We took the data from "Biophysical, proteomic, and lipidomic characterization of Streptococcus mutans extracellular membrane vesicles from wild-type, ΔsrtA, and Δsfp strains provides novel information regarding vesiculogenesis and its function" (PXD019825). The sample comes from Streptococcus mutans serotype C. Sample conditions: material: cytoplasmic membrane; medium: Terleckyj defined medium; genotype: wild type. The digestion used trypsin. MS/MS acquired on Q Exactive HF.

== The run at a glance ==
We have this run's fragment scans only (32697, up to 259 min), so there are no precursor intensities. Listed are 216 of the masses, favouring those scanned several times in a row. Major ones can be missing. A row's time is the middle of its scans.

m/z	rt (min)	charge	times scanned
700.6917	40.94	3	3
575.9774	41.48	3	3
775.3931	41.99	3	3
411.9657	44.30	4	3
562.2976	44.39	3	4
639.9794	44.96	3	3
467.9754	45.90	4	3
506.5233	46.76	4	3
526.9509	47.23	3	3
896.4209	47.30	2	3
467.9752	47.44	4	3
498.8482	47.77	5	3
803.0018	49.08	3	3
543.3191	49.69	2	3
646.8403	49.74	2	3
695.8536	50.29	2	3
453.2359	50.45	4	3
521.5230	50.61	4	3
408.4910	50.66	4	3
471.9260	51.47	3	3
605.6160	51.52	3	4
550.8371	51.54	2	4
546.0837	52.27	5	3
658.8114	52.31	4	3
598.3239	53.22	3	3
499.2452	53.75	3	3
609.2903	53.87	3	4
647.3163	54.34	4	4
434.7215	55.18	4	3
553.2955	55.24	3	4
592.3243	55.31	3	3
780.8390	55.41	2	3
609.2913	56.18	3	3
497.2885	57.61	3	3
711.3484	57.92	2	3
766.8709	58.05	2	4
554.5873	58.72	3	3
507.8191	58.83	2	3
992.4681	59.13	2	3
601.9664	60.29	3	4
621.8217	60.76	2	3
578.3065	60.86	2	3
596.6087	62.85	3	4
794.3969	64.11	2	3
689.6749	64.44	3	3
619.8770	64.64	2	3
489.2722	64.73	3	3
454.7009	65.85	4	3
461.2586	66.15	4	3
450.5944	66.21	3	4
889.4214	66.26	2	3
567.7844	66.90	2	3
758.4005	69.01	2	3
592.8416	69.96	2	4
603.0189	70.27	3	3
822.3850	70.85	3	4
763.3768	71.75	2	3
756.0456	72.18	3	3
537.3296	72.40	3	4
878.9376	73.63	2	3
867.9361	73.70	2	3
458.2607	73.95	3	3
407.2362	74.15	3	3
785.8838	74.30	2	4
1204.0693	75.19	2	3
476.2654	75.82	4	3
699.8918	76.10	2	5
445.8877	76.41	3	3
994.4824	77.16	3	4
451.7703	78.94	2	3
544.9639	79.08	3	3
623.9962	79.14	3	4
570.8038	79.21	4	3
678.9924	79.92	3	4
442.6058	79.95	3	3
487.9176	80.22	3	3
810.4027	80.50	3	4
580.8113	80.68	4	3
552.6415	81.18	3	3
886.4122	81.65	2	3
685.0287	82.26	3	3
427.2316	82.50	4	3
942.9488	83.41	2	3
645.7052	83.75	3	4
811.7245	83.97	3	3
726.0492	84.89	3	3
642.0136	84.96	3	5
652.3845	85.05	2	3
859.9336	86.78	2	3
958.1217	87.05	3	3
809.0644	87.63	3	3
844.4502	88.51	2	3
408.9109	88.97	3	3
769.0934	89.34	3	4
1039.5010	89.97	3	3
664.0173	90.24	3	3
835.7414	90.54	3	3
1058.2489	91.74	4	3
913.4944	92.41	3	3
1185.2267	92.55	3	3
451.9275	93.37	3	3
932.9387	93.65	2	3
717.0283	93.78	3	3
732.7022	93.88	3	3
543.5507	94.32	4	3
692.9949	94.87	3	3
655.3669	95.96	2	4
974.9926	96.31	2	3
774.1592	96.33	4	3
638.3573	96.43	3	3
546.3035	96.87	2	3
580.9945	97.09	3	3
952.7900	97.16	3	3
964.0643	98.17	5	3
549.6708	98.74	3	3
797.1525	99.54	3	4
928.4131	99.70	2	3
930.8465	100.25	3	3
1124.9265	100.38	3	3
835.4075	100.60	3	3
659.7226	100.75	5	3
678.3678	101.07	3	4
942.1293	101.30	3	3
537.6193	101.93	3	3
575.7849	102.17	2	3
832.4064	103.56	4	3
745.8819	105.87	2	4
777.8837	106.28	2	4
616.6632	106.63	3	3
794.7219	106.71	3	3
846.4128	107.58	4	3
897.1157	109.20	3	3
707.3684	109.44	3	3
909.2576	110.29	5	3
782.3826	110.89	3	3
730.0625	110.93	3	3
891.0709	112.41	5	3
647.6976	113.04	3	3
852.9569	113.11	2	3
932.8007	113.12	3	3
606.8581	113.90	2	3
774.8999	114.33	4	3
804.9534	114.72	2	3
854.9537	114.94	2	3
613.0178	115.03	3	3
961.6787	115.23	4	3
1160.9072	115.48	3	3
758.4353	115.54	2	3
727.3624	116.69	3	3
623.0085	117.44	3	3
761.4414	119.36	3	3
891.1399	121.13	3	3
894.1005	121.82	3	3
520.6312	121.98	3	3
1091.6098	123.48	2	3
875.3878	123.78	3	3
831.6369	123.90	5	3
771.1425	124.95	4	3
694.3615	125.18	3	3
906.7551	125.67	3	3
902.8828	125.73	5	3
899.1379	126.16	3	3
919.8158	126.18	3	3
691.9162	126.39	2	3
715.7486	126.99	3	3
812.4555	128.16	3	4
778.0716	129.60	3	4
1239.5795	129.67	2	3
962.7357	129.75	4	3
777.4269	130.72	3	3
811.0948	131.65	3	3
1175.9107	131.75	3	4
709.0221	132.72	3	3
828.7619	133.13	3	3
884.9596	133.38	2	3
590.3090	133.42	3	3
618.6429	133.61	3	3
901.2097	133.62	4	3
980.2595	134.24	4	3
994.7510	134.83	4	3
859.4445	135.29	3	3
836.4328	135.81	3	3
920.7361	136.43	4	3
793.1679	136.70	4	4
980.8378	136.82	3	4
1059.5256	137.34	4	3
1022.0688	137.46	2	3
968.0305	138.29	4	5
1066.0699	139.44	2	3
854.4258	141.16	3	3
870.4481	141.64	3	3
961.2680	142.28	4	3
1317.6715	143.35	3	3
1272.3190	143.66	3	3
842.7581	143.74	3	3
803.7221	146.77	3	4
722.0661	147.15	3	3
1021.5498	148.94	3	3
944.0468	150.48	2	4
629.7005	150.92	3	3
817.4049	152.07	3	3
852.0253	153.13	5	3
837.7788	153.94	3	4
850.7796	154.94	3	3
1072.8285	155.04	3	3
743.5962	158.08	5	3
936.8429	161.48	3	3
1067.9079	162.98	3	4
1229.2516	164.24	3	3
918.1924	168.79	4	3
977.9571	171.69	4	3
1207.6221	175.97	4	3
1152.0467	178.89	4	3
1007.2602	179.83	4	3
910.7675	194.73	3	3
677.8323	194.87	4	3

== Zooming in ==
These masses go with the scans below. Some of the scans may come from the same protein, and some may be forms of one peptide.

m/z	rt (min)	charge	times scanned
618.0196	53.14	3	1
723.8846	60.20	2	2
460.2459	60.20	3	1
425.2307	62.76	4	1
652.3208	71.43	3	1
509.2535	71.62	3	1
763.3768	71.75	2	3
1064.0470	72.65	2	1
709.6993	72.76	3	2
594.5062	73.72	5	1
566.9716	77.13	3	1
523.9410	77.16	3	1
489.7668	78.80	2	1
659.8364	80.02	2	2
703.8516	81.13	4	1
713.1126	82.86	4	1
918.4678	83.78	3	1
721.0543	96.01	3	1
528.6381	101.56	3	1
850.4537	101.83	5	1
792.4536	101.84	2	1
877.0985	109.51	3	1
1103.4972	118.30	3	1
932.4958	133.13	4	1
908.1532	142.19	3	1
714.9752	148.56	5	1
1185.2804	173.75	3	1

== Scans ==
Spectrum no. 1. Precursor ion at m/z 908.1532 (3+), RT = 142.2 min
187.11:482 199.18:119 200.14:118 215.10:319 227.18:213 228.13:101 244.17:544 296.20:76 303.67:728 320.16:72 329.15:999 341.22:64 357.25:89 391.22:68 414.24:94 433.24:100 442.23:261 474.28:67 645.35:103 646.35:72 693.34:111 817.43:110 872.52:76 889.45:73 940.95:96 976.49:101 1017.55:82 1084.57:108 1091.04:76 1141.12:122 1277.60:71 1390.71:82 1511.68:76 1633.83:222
Suggested sequence: DVNIITAFITPFKEDGSIN[+0.9840]FAALPK, more likely than not / DVNIITAFITPFKEDGSINFAALPK with an M+1 precursor, less likely
Deamidation and a 13C precursor both add about 1 Da.
From: 4-hydroxy-tetrahydrodipicolinate synthase (dapA, Q8DUE5)
Ion assignments for the leading candidate: b3 at 329.15, y2 at 244.17, a2 at 187.11, b2 at 215.10, b4 at 442.23, int. II at 227.18, y21^2 at 1141.12, int. II-CO at 199.18, int. NI-CO at 200.14, y20^2 at 1084.57, int. NI at 228.13, int. ITAF at 433.24, a4 at 414.24, y3 at 357.25, y13 at 1390.71, int. TAF at 320.16, int. NII at 341.22

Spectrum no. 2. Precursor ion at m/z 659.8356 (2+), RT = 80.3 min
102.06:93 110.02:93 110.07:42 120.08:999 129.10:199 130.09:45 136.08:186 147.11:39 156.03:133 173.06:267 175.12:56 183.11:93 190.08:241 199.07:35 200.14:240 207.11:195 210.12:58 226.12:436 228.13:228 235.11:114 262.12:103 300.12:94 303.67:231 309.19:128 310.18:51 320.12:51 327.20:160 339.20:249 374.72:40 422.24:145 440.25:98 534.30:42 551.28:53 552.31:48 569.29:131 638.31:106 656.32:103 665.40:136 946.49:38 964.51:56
Suggested sequence: QVVPQLTESFNG, highly likely
From: Probable manganese-dependent inorganic pyrophosphatase (ppaC, O68579)
Ion assignments: imm. F at 120.08, int. PQ at 226.12, y2-NH3 at 173.06, int. PQL at 339.20, y2 at 190.08, a2 at 200.14, b2 at 228.13, int. SF-CO at 207.11, b3 at 327.20, b6 at 665.40, int. PQLTE at 569.29, b3-H2O at 309.19, int. SF at 235.11, int. PQLTES at 656.32, int. FN at 262.12, int. PQLT at 440.25, imm. E at 102.06, b2-H2O at 210.12, b9-H2O at 964.51, b3-NH3 at 310.18, y3-NH3 at 320.12, b5 at 552.31, b5-H2O at 534.30

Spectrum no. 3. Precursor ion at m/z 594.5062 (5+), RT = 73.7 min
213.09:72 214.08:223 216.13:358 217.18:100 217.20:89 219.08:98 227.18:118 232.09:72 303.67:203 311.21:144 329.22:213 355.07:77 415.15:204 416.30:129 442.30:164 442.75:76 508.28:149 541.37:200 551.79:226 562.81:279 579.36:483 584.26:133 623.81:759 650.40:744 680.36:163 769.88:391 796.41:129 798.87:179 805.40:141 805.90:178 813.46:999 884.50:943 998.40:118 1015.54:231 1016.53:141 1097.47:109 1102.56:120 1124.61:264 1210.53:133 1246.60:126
Suggested sequence: SKILVFGHQNPDSDAIGSSMAYAYLKR, almost certain
From: Probable manganese-dependent inorganic pyrophosphatase (ppaC, O68579)
Ion assignments: y6 at 813.46, y7 at 884.50, y11^2 at 623.81, y5 at 650.40, y4 at 579.36, b14^2 at 769.88, b2 at 216.13, b10^2 at 562.81, b10 at 1124.61, y8 at 1015.54, y9^2 at 551.79, int. GSS-H2O at 214.08, b3 at 329.22, int. PDSD at 415.15, b5 at 541.37, b15^2 M+1 at 805.90, b4 at 442.30, y12^2 at 680.36, y8^2 at 508.28, b3-H2O at 311.21, b15^2 at 805.40, y3 at 416.30, y11 at 1246.60, y9 at 1102.56, int. IL at 227.18, int. SM at 219.08, y7^2 at 442.75, int. GSS at 232.09, int. PD at 213.09

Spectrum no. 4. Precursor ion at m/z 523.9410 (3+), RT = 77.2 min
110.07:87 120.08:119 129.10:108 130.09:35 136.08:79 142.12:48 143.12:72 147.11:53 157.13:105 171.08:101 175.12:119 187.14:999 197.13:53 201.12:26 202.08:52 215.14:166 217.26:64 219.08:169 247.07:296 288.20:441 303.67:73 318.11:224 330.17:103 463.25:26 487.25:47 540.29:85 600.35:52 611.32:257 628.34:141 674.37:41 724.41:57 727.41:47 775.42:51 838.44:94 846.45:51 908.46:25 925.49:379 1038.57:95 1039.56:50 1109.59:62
Suggested sequence: TLDMAISNIAHDIR, almost certain
From: histidine kinase (IGS65_003055, A0AAX1K3V1)
Ion assignments: a2 at 187.14, y2 at 288.20, y8 at 925.49, int. DM at 247.07, y5 at 611.32, int. DMA at 318.11, int. DM-CO at 219.08, b2 at 215.14, y1 at 175.12, b3 at 330.17, y9 at 1038.57, y7 at 838.44, imm. H at 110.07, y4 at 540.29, y10 at 1109.59, y6 at 724.41, b2-H2O at 197.13, int. SN at 202.08, int. IS at 201.12, y8^2 at 463.25, y8-NH3 at 908.46

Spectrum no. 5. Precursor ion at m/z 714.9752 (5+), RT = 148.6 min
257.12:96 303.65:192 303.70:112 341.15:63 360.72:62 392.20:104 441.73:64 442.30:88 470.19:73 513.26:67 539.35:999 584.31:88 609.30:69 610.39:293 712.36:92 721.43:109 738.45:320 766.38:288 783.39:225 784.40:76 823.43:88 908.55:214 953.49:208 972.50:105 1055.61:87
Suggested sequence: QLGVDAQAVALGNPNEETAFVLDYFGIQAPPVVK, highly likely
From: Probable manganese-dependent inorganic pyrophosphatase (ppaC, O68579)
Ion assignments: y5 at 539.35, y7 at 738.45, y6 at 610.39, b8-NH3 at 766.38, b8 at 783.39, y9 at 908.55, b10 at 953.49, y7-NH3 at 721.43, b7 at 712.36, b6 at 584.31, y4 at 442.30, y10 at 1055.61, int. PNEE at 470.19, b5 at 513.26, int. PNE at 341.15

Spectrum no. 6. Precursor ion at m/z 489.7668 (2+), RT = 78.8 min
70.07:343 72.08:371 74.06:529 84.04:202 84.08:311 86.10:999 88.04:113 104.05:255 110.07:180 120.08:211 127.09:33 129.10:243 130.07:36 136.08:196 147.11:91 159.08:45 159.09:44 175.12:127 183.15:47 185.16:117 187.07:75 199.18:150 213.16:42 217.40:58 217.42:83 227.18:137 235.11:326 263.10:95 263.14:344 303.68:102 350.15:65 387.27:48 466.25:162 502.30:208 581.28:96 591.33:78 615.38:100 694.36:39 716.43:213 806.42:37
Suggested sequence: DFTIDIVR, almost certain
From: Anaerobic ribonucleoside-triphosphate reductase (nrdD, Q8DRY2)
Ion assignments: imm. L/I at 86.10, imm. T at 74.06, imm. V at 72.08, a2 at 235.11, y6 at 716.43, imm. F at 120.08, y4 at 502.30, y1 at 175.12, int. IV-CO at 185.16, a1 at 88.04, y5 at 615.38, b2 at 263.10, y3 at 387.27, int. IV at 213.16

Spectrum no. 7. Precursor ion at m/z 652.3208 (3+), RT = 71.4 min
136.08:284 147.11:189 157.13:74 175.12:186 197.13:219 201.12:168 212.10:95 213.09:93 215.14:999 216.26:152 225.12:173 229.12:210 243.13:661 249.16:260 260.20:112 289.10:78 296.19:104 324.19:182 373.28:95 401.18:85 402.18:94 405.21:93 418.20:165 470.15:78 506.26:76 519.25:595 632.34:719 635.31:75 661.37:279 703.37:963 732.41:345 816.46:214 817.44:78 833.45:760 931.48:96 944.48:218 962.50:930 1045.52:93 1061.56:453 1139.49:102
Suggested sequence: LYQTFQENDLALTNER, almost certain
From: NAD(P)H-dependent oxidoreductase (IGS65_000725, A0AAX1K3V7)
Ion assignments: y6 at 703.37, y5 at 632.34, y4 at 519.25, imm. Y at 136.08, a2 at 249.16, y7 at 816.46, y1 at 175.12, y3 at 418.20, b9 at 1139.49, y8 at 931.48, b3 at 405.21, y9 at 1045.52, y3-NH3 at 401.18, b4 at 506.26, b5-H2O at 635.31
Another precursor seems to contribute: ELVETAC[+57.0215]QLLK (2+, m/z 652.35): y1 at 147.11, b2 at 243.13, y2 at 260.20, y3 at 373.28, y5 at 661.37, y6 at 732.41, y7 at 833.45, y8 at 962.50, y9 at 1061.56

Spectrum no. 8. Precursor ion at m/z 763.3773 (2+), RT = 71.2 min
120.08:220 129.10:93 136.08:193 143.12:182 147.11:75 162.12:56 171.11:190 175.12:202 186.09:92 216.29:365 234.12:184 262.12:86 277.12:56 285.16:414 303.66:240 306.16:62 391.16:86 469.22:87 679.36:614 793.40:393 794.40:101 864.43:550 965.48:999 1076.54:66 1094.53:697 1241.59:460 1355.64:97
Suggested sequence: VANFETANPLYMR, almost certain
From: Probable manganese-dependent inorganic pyrophosphatase (ppaC, O68579)
Ion assignments: y8 at 965.48, y9 at 1094.53, y5 at 679.36, y7 at 864.43, y10 at 1241.59, b3 at 285.16, y6 at 793.40, imm. F at 120.08, y1 at 175.12, imm. Y at 136.08, b2 at 171.11, int. NF-CO at 234.12, a2 at 143.12, y11 at 1355.64, int. AN at 186.09, y3 at 469.22, int. NF at 262.12, int. NFE at 391.16, y2 at 306.16, int. FE at 277.12

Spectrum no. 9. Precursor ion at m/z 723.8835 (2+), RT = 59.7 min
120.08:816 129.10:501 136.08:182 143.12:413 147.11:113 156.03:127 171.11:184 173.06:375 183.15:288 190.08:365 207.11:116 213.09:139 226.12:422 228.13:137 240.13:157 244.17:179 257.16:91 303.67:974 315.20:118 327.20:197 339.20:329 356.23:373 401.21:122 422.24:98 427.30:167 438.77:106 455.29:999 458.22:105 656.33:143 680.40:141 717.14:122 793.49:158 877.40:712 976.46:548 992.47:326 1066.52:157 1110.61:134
Relative to scan 2, this peptide measures about 128.10 Da heavier. Recurring here: scan 2's y2. Shifted by that mass: scan 2's b2 to 356.23 (b3 here), b3 to 455.29 (b4 here), b5 to 680.40 (b6 here), b6 to 793.49 (b7 here).
Suggested sequence: KQVVPQLTESFNG, almost certain
From: Probable manganese-dependent inorganic pyrophosphatase (ppaC, O68579)
Ion assignments: b4 at 455.29, imm. F at 120.08, y8-H2O at 877.40, int. PQ at 226.12, y2-NH3 at 173.06, b3 at 356.23, y2 at 190.08, b3-NH3 at 339.20, y9 at 992.47, int. QVV at 327.20, a4 at 427.30, b7 at 793.49, b2-NH3 at 240.13, b6 at 680.40, int. QV at 228.13, b10 at 1110.61, b8-H2O^2 at 438.77, b2 at 257.16

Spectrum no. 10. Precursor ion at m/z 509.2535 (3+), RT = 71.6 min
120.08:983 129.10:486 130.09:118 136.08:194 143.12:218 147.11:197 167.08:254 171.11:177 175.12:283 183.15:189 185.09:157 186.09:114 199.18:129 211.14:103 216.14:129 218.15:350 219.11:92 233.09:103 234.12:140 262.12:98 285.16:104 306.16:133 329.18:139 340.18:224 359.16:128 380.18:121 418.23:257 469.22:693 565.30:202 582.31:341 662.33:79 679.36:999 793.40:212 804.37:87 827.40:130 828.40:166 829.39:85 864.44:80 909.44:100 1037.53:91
Same neutral mass as scan 8, in a different charge state and at about the same time. Shared peaks include that scan's b2, b3, y1, y2, y3, y5, y6 and y7.
Suggested sequence: VANFETANPLYMR, almost certain
From: Probable manganese-dependent inorganic pyrophosphatase (ppaC, O68579)
Ion assignments: y5 at 679.36, imm. F at 120.08, y3 at 469.22, y4 at 582.31, y1 at 175.12, y5^2 at 340.18, a2 at 143.12, y6 at 793.40, imm. Y at 136.08, int. PL-CO at 183.15, b2 at 171.11, int. NF-CO at 234.12, y2 at 306.16, int. AN at 186.09, b3 at 285.16, int. PL at 211.14, int. NF at 262.12, b8-H2O at 829.39, y7 at 864.44, y5-NH3 at 662.33

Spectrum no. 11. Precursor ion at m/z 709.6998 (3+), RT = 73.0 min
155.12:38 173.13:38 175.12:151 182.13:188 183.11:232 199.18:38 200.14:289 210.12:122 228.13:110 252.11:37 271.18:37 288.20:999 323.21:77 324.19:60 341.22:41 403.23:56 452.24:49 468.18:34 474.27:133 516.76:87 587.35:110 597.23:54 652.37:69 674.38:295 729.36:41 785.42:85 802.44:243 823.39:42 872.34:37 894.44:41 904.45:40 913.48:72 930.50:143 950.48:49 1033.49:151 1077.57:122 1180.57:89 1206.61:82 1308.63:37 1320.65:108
Suggested sequence: QVILTDHNEFQQSIADIR, almost certain
From: Probable manganese-dependent inorganic pyrophosphatase (ppaC, O68579)
Ion assignments: y2 at 288.20, y6 at 674.38, a2 at 200.14, y7 at 802.44, b9-NH3 at 1033.49, y1 at 175.12, y8 at 930.50, y4 at 474.27, y9 at 1077.57, b2-H2O at 210.12, y5 at 587.35, b2 at 228.13, y11 at 1320.65, b10-NH3 at 1180.57, b9-H2O^2 at 516.76, y7-NH3 at 785.42, y10 at 1206.61, b3-H2O at 323.21, y8-NH3 at 913.48, b6-H2O at 652.37, b3-NH3 at 324.19, y3 at 403.23, b8-H2O^2 at 452.24, y16^2 at 950.48, b3 at 341.22, y12^2 at 729.36, b8-NH3 at 904.45, b11-NH3 at 1308.63, int. HN at 252.11, y2-NH3 at 271.18

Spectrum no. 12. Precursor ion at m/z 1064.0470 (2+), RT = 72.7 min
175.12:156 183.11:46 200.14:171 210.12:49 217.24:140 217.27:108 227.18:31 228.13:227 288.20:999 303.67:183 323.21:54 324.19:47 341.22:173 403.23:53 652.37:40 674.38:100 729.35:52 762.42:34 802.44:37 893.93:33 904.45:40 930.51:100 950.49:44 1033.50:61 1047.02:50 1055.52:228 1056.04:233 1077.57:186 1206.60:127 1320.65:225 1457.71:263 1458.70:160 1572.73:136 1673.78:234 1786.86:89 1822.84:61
The same neutral mass as scan 11, in a different charge state and at about the same time. Shared peaks include that scan's y6, y7, y8, y9, y10, y11, y12^2 and y16^2.
Suggested sequence: QVILTDHNEFQQSIADIR, almost certain
From: Probable manganese-dependent inorganic pyrophosphatase (ppaC, O68579)
Ion assignments: y2 at 288.20, y12 at 1457.71, y14 at 1673.78, parent-NH3^2 at 1055.52, b2 at 228.13, y11 at 1320.65, y9 at 1077.57, b3 at 341.22, a2 at 200.14, y1 at 175.12, y13 at 1572.73, y10 at 1206.60, y8 at 930.51, y6 at 674.38, y15 at 1786.86, b9-NH3 at 1033.50, b16-NH3 at 1822.84, b3-H2O at 323.21, y3 at 403.23, y12^2 at 729.35, b2-H2O at 210.12, b3-NH3 at 324.19, y16^2 at 950.49, b8-NH3 at 904.45, b6-H2O at 652.37, y7 at 802.44, y15^2 at 893.93, int. IL at 227.18

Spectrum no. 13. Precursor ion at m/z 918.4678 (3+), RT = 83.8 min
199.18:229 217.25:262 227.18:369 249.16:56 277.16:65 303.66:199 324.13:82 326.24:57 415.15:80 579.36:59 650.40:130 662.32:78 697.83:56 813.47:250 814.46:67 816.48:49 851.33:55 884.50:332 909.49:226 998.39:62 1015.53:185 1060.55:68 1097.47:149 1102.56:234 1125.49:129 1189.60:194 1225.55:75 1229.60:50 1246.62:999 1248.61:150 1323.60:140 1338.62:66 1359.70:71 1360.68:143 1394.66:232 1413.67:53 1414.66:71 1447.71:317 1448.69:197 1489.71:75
Compared with scan 3, this peptide measures about 215.11 Da lighter. Shared peaks include scan 3's y4, y5, y6, y7, y8, y9 and y11. Shifted by that mass, divided by the ion's charge: scan 3's b10 to 909.49 (b8 here), b14^2 to 662.32 (b12^2 here), b15^2 to 697.83 (b13^2 here).
Suggested sequence: ILVFGHQNPDSDAIGSSMAYAYLKR, highly likely
From: Probable manganese-dependent inorganic pyrophosphatase (ppaC, O68579)
Ion assignments: y11 at 1246.62, b2 at 227.18, y7 at 884.50, y6 at 813.47, y9 at 1102.56, b13 at 1394.66, a2 at 199.18, b8 at 909.49, y10 at 1189.60, y8 at 1015.53, y5 at 650.40, int. PDSD at 415.15, b12^2 at 662.32, b14-H2O at 1489.71, y12 at 1359.70, int. YL at 277.16, y4 at 579.36, b3 at 326.24, b13^2 at 697.83, int. YL-CO at 249.16, y11-NH3 at 1229.60

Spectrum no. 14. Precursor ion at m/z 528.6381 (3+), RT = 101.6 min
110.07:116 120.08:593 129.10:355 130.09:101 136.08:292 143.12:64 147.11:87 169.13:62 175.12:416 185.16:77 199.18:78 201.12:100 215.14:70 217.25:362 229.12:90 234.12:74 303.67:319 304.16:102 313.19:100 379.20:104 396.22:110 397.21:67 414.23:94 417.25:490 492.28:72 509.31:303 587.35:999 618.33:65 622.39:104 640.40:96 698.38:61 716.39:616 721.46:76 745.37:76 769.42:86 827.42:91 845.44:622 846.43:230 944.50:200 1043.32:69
Suggested sequence: QAITLLVEEGILER, almost certain
From: GntR family transcriptional regulator (IGS65_002925, A0AAX1K471)
Ion assignments: y5 at 587.35, y7 at 845.44, y6 at 716.39, y3 at 417.25, y1 at 175.12, b5-H2O at 509.31, y8 at 944.50, b4-H2O at 396.22, b6-H2O at 622.39, y2 at 304.16, int. VE-CO at 201.12, b3 at 313.19, b6 at 640.40, b4 at 414.23, int. VE at 229.12, b7-H2O at 721.46, int. IT at 215.14, b4-NH3 at 397.21

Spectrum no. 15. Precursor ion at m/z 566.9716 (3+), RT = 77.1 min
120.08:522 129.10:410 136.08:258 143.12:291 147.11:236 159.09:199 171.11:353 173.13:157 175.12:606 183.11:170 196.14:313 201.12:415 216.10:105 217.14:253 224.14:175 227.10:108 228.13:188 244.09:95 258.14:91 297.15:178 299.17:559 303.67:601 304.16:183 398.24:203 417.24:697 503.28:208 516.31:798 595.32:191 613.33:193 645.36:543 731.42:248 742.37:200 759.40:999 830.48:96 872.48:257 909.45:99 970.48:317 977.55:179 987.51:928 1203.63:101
Suggested sequence: VAQVNTVDINEVLER, almost certain
From: Probable manganese-dependent inorganic pyrophosphatase (ppaC, O68579)
Ion assignments: y6 at 759.40, y8 at 987.51, y4 at 516.31, y3 at 417.24, y1 at 175.12, b3 at 299.17, y5 at 645.36, int. TV at 201.12, b2 at 171.11, y8-NH3 at 970.48, a2 at 143.12, y7 at 872.48, b4 at 398.24, y6-NH3 at 742.37, b6 at 613.33, b6-H2O at 595.32, int. QV at 228.13, y2 at 304.16, int. TV-H2O at 183.11, int. TV-CO at 173.13, int. NT at 216.10, int. NE at 244.09

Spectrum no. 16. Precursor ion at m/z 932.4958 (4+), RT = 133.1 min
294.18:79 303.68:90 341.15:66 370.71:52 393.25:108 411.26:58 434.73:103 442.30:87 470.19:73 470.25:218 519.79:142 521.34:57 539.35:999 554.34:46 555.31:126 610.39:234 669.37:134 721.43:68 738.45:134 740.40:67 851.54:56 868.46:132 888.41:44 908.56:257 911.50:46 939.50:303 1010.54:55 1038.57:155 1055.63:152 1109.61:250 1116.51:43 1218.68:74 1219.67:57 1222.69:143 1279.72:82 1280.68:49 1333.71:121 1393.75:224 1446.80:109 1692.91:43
Against scan 5, this peptide measures about 156.11 Da heavier. Recurring here: that scan's y4, y5, y6, y7, y9 and y10. Moved by the same mass: that scan's b5 to 669.37 (b6 here), b7 to 868.46 (b8 here), b8 to 939.50 (b9 here), b10 to 1109.61 (b11 here).
Suggested sequence: RQLGVDAQAVALGNPNEETAFVLDYFGIQAPPVVK, almost certain
From: Probable manganese-dependent inorganic pyrophosphatase (ppaC, O68579)
Ion assignments: y5 at 539.35, b9 at 939.50, y9 at 908.56, b11 at 1109.61, y6 at 610.39, b14 at 1393.75, b9^2 at 470.25, b10 at 1038.57, y10 at 1055.63, b12 at 1222.69, b10^2 at 519.79, b6 at 669.37, y7 at 738.45, b8 at 868.46, b11^2 at 555.31, y12 at 1333.71, y13 at 1446.80, int. PPVV at 393.25, b8^2 at 434.73, y4 at 442.30, b13 at 1279.72, int. PPV at 294.18, y11 at 1218.68, int. PNEE at 470.19, y7-NH3 at 721.43, b7 at 740.40, int. PNE at 341.15, y8 at 851.54, b7^2 at 370.71, a9 at 911.50, b5 at 554.34

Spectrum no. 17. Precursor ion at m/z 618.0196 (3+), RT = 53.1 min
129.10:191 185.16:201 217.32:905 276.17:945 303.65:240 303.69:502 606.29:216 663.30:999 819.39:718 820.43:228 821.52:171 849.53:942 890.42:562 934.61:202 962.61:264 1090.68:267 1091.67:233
Suggested sequence: IVNGRVPLIAGVGTNDTR, highly likely
From: 4-hydroxy-tetrahydrodipicolinate synthase (dapA, Q8DUE5)
Ion assignments: y6 at 663.30, y2 at 276.17, b8 at 849.53, y8 at 819.39, y9 at 890.42, b11 at 1090.68, b9 at 962.61, y5^2 at 303.65, y16^2 at 820.43, y5 at 606.29, a2 at 185.16

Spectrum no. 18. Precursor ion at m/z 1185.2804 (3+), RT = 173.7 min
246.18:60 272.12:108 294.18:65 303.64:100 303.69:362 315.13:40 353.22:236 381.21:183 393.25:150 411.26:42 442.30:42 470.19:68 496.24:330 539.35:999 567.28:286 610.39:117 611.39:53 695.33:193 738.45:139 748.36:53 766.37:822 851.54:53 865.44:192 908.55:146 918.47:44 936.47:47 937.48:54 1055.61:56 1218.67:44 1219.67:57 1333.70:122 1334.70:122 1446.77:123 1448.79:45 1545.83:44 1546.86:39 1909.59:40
Against scan 5, this peptide measures about 17.02 Da lighter. Recurring here: scan 5's y4, y5, y6, y7, y9 and y10. Shifted by that mass: that scan's b5 to 496.24, b6 to 567.28, b7 to 695.33, b8 to 766.37, b10 to 936.47.
Suggested sequence: [-17.0265]-QLGVDAQAVALGNPNEETAFVLDYFGIQAPPVVK, almost certain
From: Probable manganese-dependent inorganic pyrophosphatase (ppaC, O68579)
Ion assignments: y5 at 539.35, b8 at 766.37, b5 at 496.24, b6 at 567.28, a4 at 353.22, b7 at 695.33, b9 at 865.44, b4 at 381.21, int. PPVV at 393.25, y9 at 908.55, y7 at 738.45, y13 at 1446.77, y12 M+1 at 1334.70, y12 at 1333.70, y6 at 610.39, int. GVD at 272.12, int. PNEE at 470.19, int. PPV at 294.18, y2 at 246.18, y11 M+1 at 1219.67, y10 at 1055.61, b10 M+1 at 937.48, y8 at 851.54, b8-H2O at 748.36, b10 at 936.47, y14 at 1545.83, b10-H2O at 918.47, y11 at 1218.67, y4 at 442.30

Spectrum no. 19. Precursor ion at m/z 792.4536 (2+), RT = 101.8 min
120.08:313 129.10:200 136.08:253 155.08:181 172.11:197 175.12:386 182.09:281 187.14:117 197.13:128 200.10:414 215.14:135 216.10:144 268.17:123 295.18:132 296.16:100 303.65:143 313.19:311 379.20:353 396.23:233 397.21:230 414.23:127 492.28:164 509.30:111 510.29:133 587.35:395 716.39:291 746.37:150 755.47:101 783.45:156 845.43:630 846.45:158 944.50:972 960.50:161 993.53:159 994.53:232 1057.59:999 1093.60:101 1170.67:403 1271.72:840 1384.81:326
Same neutral mass as scan 14, in a different charge state and at about the same time. Shared peaks include that scan's b3, b4, y1, y5, y6, y7 and y8.
Suggested sequence: QAITLLVEEGILER, almost certain
From: GntR family transcriptional regulator (IGS65_002925, A0AAX1K471)
Ion assignments: y9 at 1057.59, y8 at 944.50, y11 at 1271.72, y7 at 845.43, b2 at 200.10, y10 at 1170.67, y5 at 587.35, y1 at 175.12, y12 at 1384.81, b3 at 313.19, y6 at 716.39, b2-H2O at 182.09, b4-H2O at 396.23, b4-NH3 at 397.21, a2 at 172.11, parent-H2O^2 at 783.45, int. IT at 215.14, b5-NH3 at 510.29, b3-H2O at 295.18, int. IT-H2O at 197.13, b4 at 414.23, int. IT-CO at 187.14, b5-H2O at 509.30, b3-NH3 at 296.16

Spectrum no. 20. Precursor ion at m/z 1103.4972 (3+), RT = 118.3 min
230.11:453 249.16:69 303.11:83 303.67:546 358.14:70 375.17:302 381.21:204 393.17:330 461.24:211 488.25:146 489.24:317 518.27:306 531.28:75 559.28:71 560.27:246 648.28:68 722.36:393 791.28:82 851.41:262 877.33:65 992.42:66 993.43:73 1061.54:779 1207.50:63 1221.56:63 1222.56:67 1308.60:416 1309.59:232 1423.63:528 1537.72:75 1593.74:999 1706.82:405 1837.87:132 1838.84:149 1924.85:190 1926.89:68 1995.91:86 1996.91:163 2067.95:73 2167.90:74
Suggested sequence: QTYIAMGNMMTAASMIGIDSC[+57.0215]PIEGFHYAK, highly likely
From: NAD(P)H-dependent oxidoreductase (IGS65_000725, A0AAX1K3V7)
Ion assignments: y14 at 1593.74, y9 at 1061.54, y12 at 1423.63, b2 at 230.11, y11 at 1308.60, y15 at 1706.82, y6 at 722.36, b3 at 393.17, b4-NH3 at 489.24, y4 at 518.27, b3-H2O at 375.17, y7 at 851.41, b5-NH3 at 560.27, y3 at 381.21, y18 M+1 at 1996.91, b4-H2O at 488.25, y16 at 1837.87, y18 at 1995.91, int. MGN at 303.11, y9^2 at 531.28, b9-NH3 at 993.43, b5-H2O at 559.28, y10 M+1 at 1222.56, b9-H2O at 992.42, y10 at 1221.56

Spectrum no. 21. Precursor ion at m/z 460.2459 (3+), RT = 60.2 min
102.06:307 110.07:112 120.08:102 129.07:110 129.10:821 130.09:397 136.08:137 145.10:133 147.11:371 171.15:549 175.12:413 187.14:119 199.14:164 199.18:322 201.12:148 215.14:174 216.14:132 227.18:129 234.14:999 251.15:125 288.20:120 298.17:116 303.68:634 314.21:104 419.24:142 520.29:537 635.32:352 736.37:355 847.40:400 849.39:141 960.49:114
Suggested sequence: VVTTLETDTMLR, almost certain
From: 4-hydroxy-tetrahydrodipicolinate synthase (dapA, Q8DUE5)
Ion assignments: a2 at 171.15, y4 at 520.29, y1 at 175.12, y7-H2O at 847.40, y6 at 736.37, y5 at 635.32, imm. E at 102.06, b2 at 199.14, y3 at 419.24, y2 at 288.20, b9 at 960.49

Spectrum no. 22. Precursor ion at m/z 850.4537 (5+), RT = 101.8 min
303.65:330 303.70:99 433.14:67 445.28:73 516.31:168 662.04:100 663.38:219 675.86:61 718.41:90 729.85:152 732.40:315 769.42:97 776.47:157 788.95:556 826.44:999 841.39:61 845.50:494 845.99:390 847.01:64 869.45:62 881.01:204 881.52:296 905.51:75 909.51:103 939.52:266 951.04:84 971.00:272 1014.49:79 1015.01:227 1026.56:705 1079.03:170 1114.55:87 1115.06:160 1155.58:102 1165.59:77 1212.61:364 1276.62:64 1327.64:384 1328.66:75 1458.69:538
Suggested sequence: LIEHLLAHHTQGLLLAGTTAESPTLTHDEELELFAAVQK with an M+1 precursor, highly likely
From: 4-hydroxy-tetrahydrodipicolinate synthase (dapA, Q8DUE5)
Ion assignments: b14^2 at 788.95, b15^2 at 845.50, y25-NH3^2 at 1327.64, b13^2 at 732.40, b16^2 M+1 at 881.52, y17^2 at 971.00, y6 at 663.38, b16^2 at 881.01, y19^2 at 1079.03, y5 at 516.31, y20^2 M+1 at 1115.06, y7 at 776.47, b17^2 at 909.51, y20^2 at 1114.55, b18-H2O^2 at 951.04, y8 at 905.51, y4 at 445.28, b12^2 at 675.86

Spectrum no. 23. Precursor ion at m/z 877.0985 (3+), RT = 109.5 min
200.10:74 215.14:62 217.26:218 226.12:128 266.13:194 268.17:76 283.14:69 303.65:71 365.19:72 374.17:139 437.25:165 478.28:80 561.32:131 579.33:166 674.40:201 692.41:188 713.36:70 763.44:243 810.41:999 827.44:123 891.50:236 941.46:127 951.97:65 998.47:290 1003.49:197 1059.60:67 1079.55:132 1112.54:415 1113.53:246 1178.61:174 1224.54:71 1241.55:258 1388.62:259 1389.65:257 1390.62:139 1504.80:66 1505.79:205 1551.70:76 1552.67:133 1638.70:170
Suggested sequence: GHAVLTLAQVSYFENGMPFEYVR with an M+1 precursor, almost certain
From: GntR family transcriptional regulator (IGS65_002925, A0AAX1K471)
Ion assignments: y6 at 810.41, y8 at 998.47, y11 at 1388.62, y10 at 1241.55, b8 at 763.44, b9 at 891.50, b7-H2O at 674.40, b3 at 266.13, b7 at 692.41, y13 at 1638.70, b6 at 579.33, y3 at 437.25, int. PFE at 374.17, b6-H2O at 561.32, y7 at 941.46, b5 at 478.28, y12 at 1551.70, int. AQ at 200.10, b4 at 365.19, y10-NH3 at 1224.54, y5 at 713.36, b11-H2O at 1059.60, int. LT at 215.14

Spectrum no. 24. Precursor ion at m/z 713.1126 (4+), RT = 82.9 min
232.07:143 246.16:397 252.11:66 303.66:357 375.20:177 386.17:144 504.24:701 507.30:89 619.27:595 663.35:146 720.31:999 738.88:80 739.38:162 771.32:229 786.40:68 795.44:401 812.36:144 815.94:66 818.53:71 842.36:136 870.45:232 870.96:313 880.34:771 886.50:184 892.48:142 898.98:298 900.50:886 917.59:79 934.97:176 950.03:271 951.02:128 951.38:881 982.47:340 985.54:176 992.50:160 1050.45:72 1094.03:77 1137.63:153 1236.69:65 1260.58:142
Suggested sequence: AVLNHQGFDAGPLRLPLVAC[+57.0215]TDEEAR, almost certain
From: 4-hydroxy-tetrahydrodipicolinate synthase (dapA, Q8DUE5)
Ion assignments: y6 at 720.31, b17^2 at 900.50, y8 at 951.38, y7 at 880.34, y4 at 504.24, y5 at 619.27, b15^2 at 795.44, y2 at 246.16, b9 at 982.47, y15^2 M+1 at 870.96, y16^2 at 898.98, b18^2 at 950.03, y15^2 at 870.45, y3 at 375.20, b19^2 at 985.54, b6 at 663.35, int. AC[+57.0215] at 232.07, y11 at 1260.58, b14^2 at 738.88, y20^2 at 1094.03, y9 at 1050.45, int. NH at 252.11

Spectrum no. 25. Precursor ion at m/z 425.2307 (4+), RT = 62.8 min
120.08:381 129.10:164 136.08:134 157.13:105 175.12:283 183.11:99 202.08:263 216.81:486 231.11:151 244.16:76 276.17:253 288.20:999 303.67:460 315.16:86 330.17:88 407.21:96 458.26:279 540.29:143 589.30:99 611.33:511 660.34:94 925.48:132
Compared with scan 4, this peptide measures about 128.09 Da heavier. The peaks in common include that scan's y1, y2, y4, y5 and y8. Moved by the same mass: scan 4's b3 to 458.26 (b4 here).
Suggested sequence: KTLDMAISNIAHDIR, almost certain
From: histidine kinase (IGS65_003055, A0AAX1K3V1)
Ion assignments: y2 at 288.20, y5 at 611.33, y1 at 175.12, b4 at 458.26, int. SN at 202.08, y4 at 540.29, y8 at 925.48, b5 at 589.30, b6 at 660.34, int. TLD at 330.17, int. ISN at 315.16

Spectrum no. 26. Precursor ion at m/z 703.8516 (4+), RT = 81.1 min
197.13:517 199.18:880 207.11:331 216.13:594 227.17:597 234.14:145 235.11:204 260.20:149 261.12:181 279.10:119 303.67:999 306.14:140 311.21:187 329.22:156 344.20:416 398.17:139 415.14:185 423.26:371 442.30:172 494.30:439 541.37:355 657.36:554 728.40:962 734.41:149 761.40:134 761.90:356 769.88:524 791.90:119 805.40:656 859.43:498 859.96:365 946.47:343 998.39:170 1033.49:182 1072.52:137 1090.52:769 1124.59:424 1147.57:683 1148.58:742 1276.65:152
Relative to scan 3, the neutral mass is about 156.12 Da lighter. The peaks in common include that scan's b2, b3, b4, b5, b14^2 and b15^2. Moved by the same mass: that scan's y6 to 657.36 (y5 here), y8 to 859.43 (y7 here).
Suggested sequence: SKILVFGHQNPDSDAIGSSMAYAYLK, almost certain
From: Probable manganese-dependent inorganic pyrophosphatase (ppaC, O68579)
Ion assignments: y6 at 728.40, int. IL-CO at 199.18, y10 at 1090.52, b15^2 at 805.40, int. IL at 227.17, b2 at 216.13, y5 at 657.36, b14^2 at 769.88, y7 at 859.43, y4 at 494.30, y3 at 423.26, b5 at 541.37, y8 at 946.47, int. AY-CO at 207.11, int. AY at 235.11, b3-H2O at 311.21, int. PDSD at 415.14, y9 at 1033.49, b4 at 442.30, b3 at 329.22, y2 at 260.20, int. AYA at 306.14, int. YAY at 398.17, y10-H2O at 1072.52

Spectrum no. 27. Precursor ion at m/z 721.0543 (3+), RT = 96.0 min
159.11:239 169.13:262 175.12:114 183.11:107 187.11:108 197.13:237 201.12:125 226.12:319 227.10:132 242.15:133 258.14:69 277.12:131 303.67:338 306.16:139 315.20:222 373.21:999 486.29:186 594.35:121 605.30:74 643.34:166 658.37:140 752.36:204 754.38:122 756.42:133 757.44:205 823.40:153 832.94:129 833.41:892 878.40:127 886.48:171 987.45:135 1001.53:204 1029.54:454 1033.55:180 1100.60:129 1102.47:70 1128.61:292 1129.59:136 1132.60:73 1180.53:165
Suggested sequence: VRYADDIPVVFEVTAIPEK, almost certain
From: GntR family transcriptional regulator (IGS65_002925, A0AAX1K471)
Ion assignments: y3 at 373.21, b7 at 833.41, b9 at 1029.54, b10 at 1128.61, int. PV-CO at 169.13, int. PV at 197.13, y7 at 757.44, a9 at 1001.53, y4 at 486.29, y9 at 1033.55, y8 at 886.48, y6 at 658.37, int. PE at 227.10, int. FE at 277.12, int. VT at 201.12, y3^2 at 187.11, int. VT-H2O at 183.11, b5 at 605.30, y10 at 1132.60, y2-H2O at 258.14

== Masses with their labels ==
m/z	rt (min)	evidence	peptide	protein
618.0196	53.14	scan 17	IVNGRVPLIAGVGTNDTR	dapA
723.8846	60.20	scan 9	KQVVPQLTESFNG	ppaC
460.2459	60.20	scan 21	VVTTLETDTMLR	dapA
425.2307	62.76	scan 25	KTLDMAISNIAHDIR	histidine kinase (A0AAX1K3V1)
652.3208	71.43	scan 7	LYQTFQENDLALTNER	NAD(P)H-dependent oxidoreductase (A0AAX1K3V7)
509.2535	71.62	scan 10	VANFETANPLYMR	ppaC
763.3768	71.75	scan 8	VANFETANPLYMR	ppaC
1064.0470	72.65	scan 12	QVILTDHNEFQQSIADIR	ppaC
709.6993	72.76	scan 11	QVILTDHNEFQQSIADIR	ppaC
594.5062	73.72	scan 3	SKILVFGHQNPDSDAIGSSMAYAYLKR	ppaC
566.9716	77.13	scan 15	VAQVNTVDINEVLER	ppaC
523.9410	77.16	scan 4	TLDMAISNIAHDIR	histidine kinase (A0AAX1K3V1)
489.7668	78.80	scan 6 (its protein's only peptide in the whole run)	DFTIDIVR	nrdD (rests on one peptide)
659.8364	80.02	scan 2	QVVPQLTESFNG	ppaC
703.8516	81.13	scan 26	SKILVFGHQNPDSDAIGSSMAYAYLK	ppaC
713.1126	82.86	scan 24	AVLNHQGFDAGPLRLPLVAC[+57.0215]TDEEAR	dapA
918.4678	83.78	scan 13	ILVFGHQNPDSDAIGSSMAYAYLKR	ppaC
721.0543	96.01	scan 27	VRYADDIPVVFEVTAIPEK	GntR family transcriptional regulator (A0AAX1K471)
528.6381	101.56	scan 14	QAITLLVEEGILER	GntR family transcriptional regulator (A0AAX1K471)
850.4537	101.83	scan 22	LIEHLLAHHTQGLLLAGTTAESPTLTHDEELELFAAVQK with an M+1 precursor	dapA
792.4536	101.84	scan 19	QAITLLVEEGILER	GntR family transcriptional regulator (A0AAX1K471)
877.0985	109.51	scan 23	GHAVLTLAQVSYFENGMPFEYVR with an M+1 precursor	GntR family transcriptional regulator (A0AAX1K471)
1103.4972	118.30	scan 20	QTYIAMGNMMTAASMIGIDSC[+57.0215]PIEGFHYAK	NAD(P)H-dependent oxidoreductase (A0AAX1K3V7)
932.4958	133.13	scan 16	RQLGVDAQAVALGNPNEETAFVLDYFGIQAPPVVK	ppaC
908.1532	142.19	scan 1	DVNIITAFITPFKEDGSIN[+0.9840]FAALPK (uncertain)	dapA
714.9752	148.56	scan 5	QLGVDAQAVALGNPNEETAFVLDYFGIQAPPVVK	ppaC
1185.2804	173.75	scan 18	[-17.0265]-QLGVDAQAVALGNPNEETAFVLDYFGIQAPPVVK	ppaC

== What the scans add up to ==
- Scans 1, 17, 21, 22 and 24: 5 peptides of 4-hydroxy-tetrahydrodipicolinate synthase (dapA, Q8DUE5). These scans cover residues 8-89, 146-157 and 260-285 of its 293 residues.
- Scans 2, 3, 5, 8, 9, 10, 11, 12, 13, 15, 16, 18 and 26: 10 peptides of Probable manganese-dependent inorganic pyrophosphatase (ppaC, O68579). These scans cover residues 2-62, 71-88, 101-113, 217-231 and 298-310 of its 310 residues.
- Scans 4 and 25: 2 peptides of histidine kinase (IGS65_003055, A0AAX1K3V1). These scans cover residues 81-95 of its 292 residues.
- Scans 7 and 20: 2 peptides of NAD(P)H-dependent oxidoreductase (IGS65_000725, A0AAX1K3V7). These scans cover residues 120-135 and 144-173 of its 221 residues.
- Scans 14, 19, 23 and 27: 3 peptides of GntR family transcriptional regulator (IGS65_002925, A0AAX1K471). These scans cover residues 46-59, 127-145 and 195-217 of its 232 residues.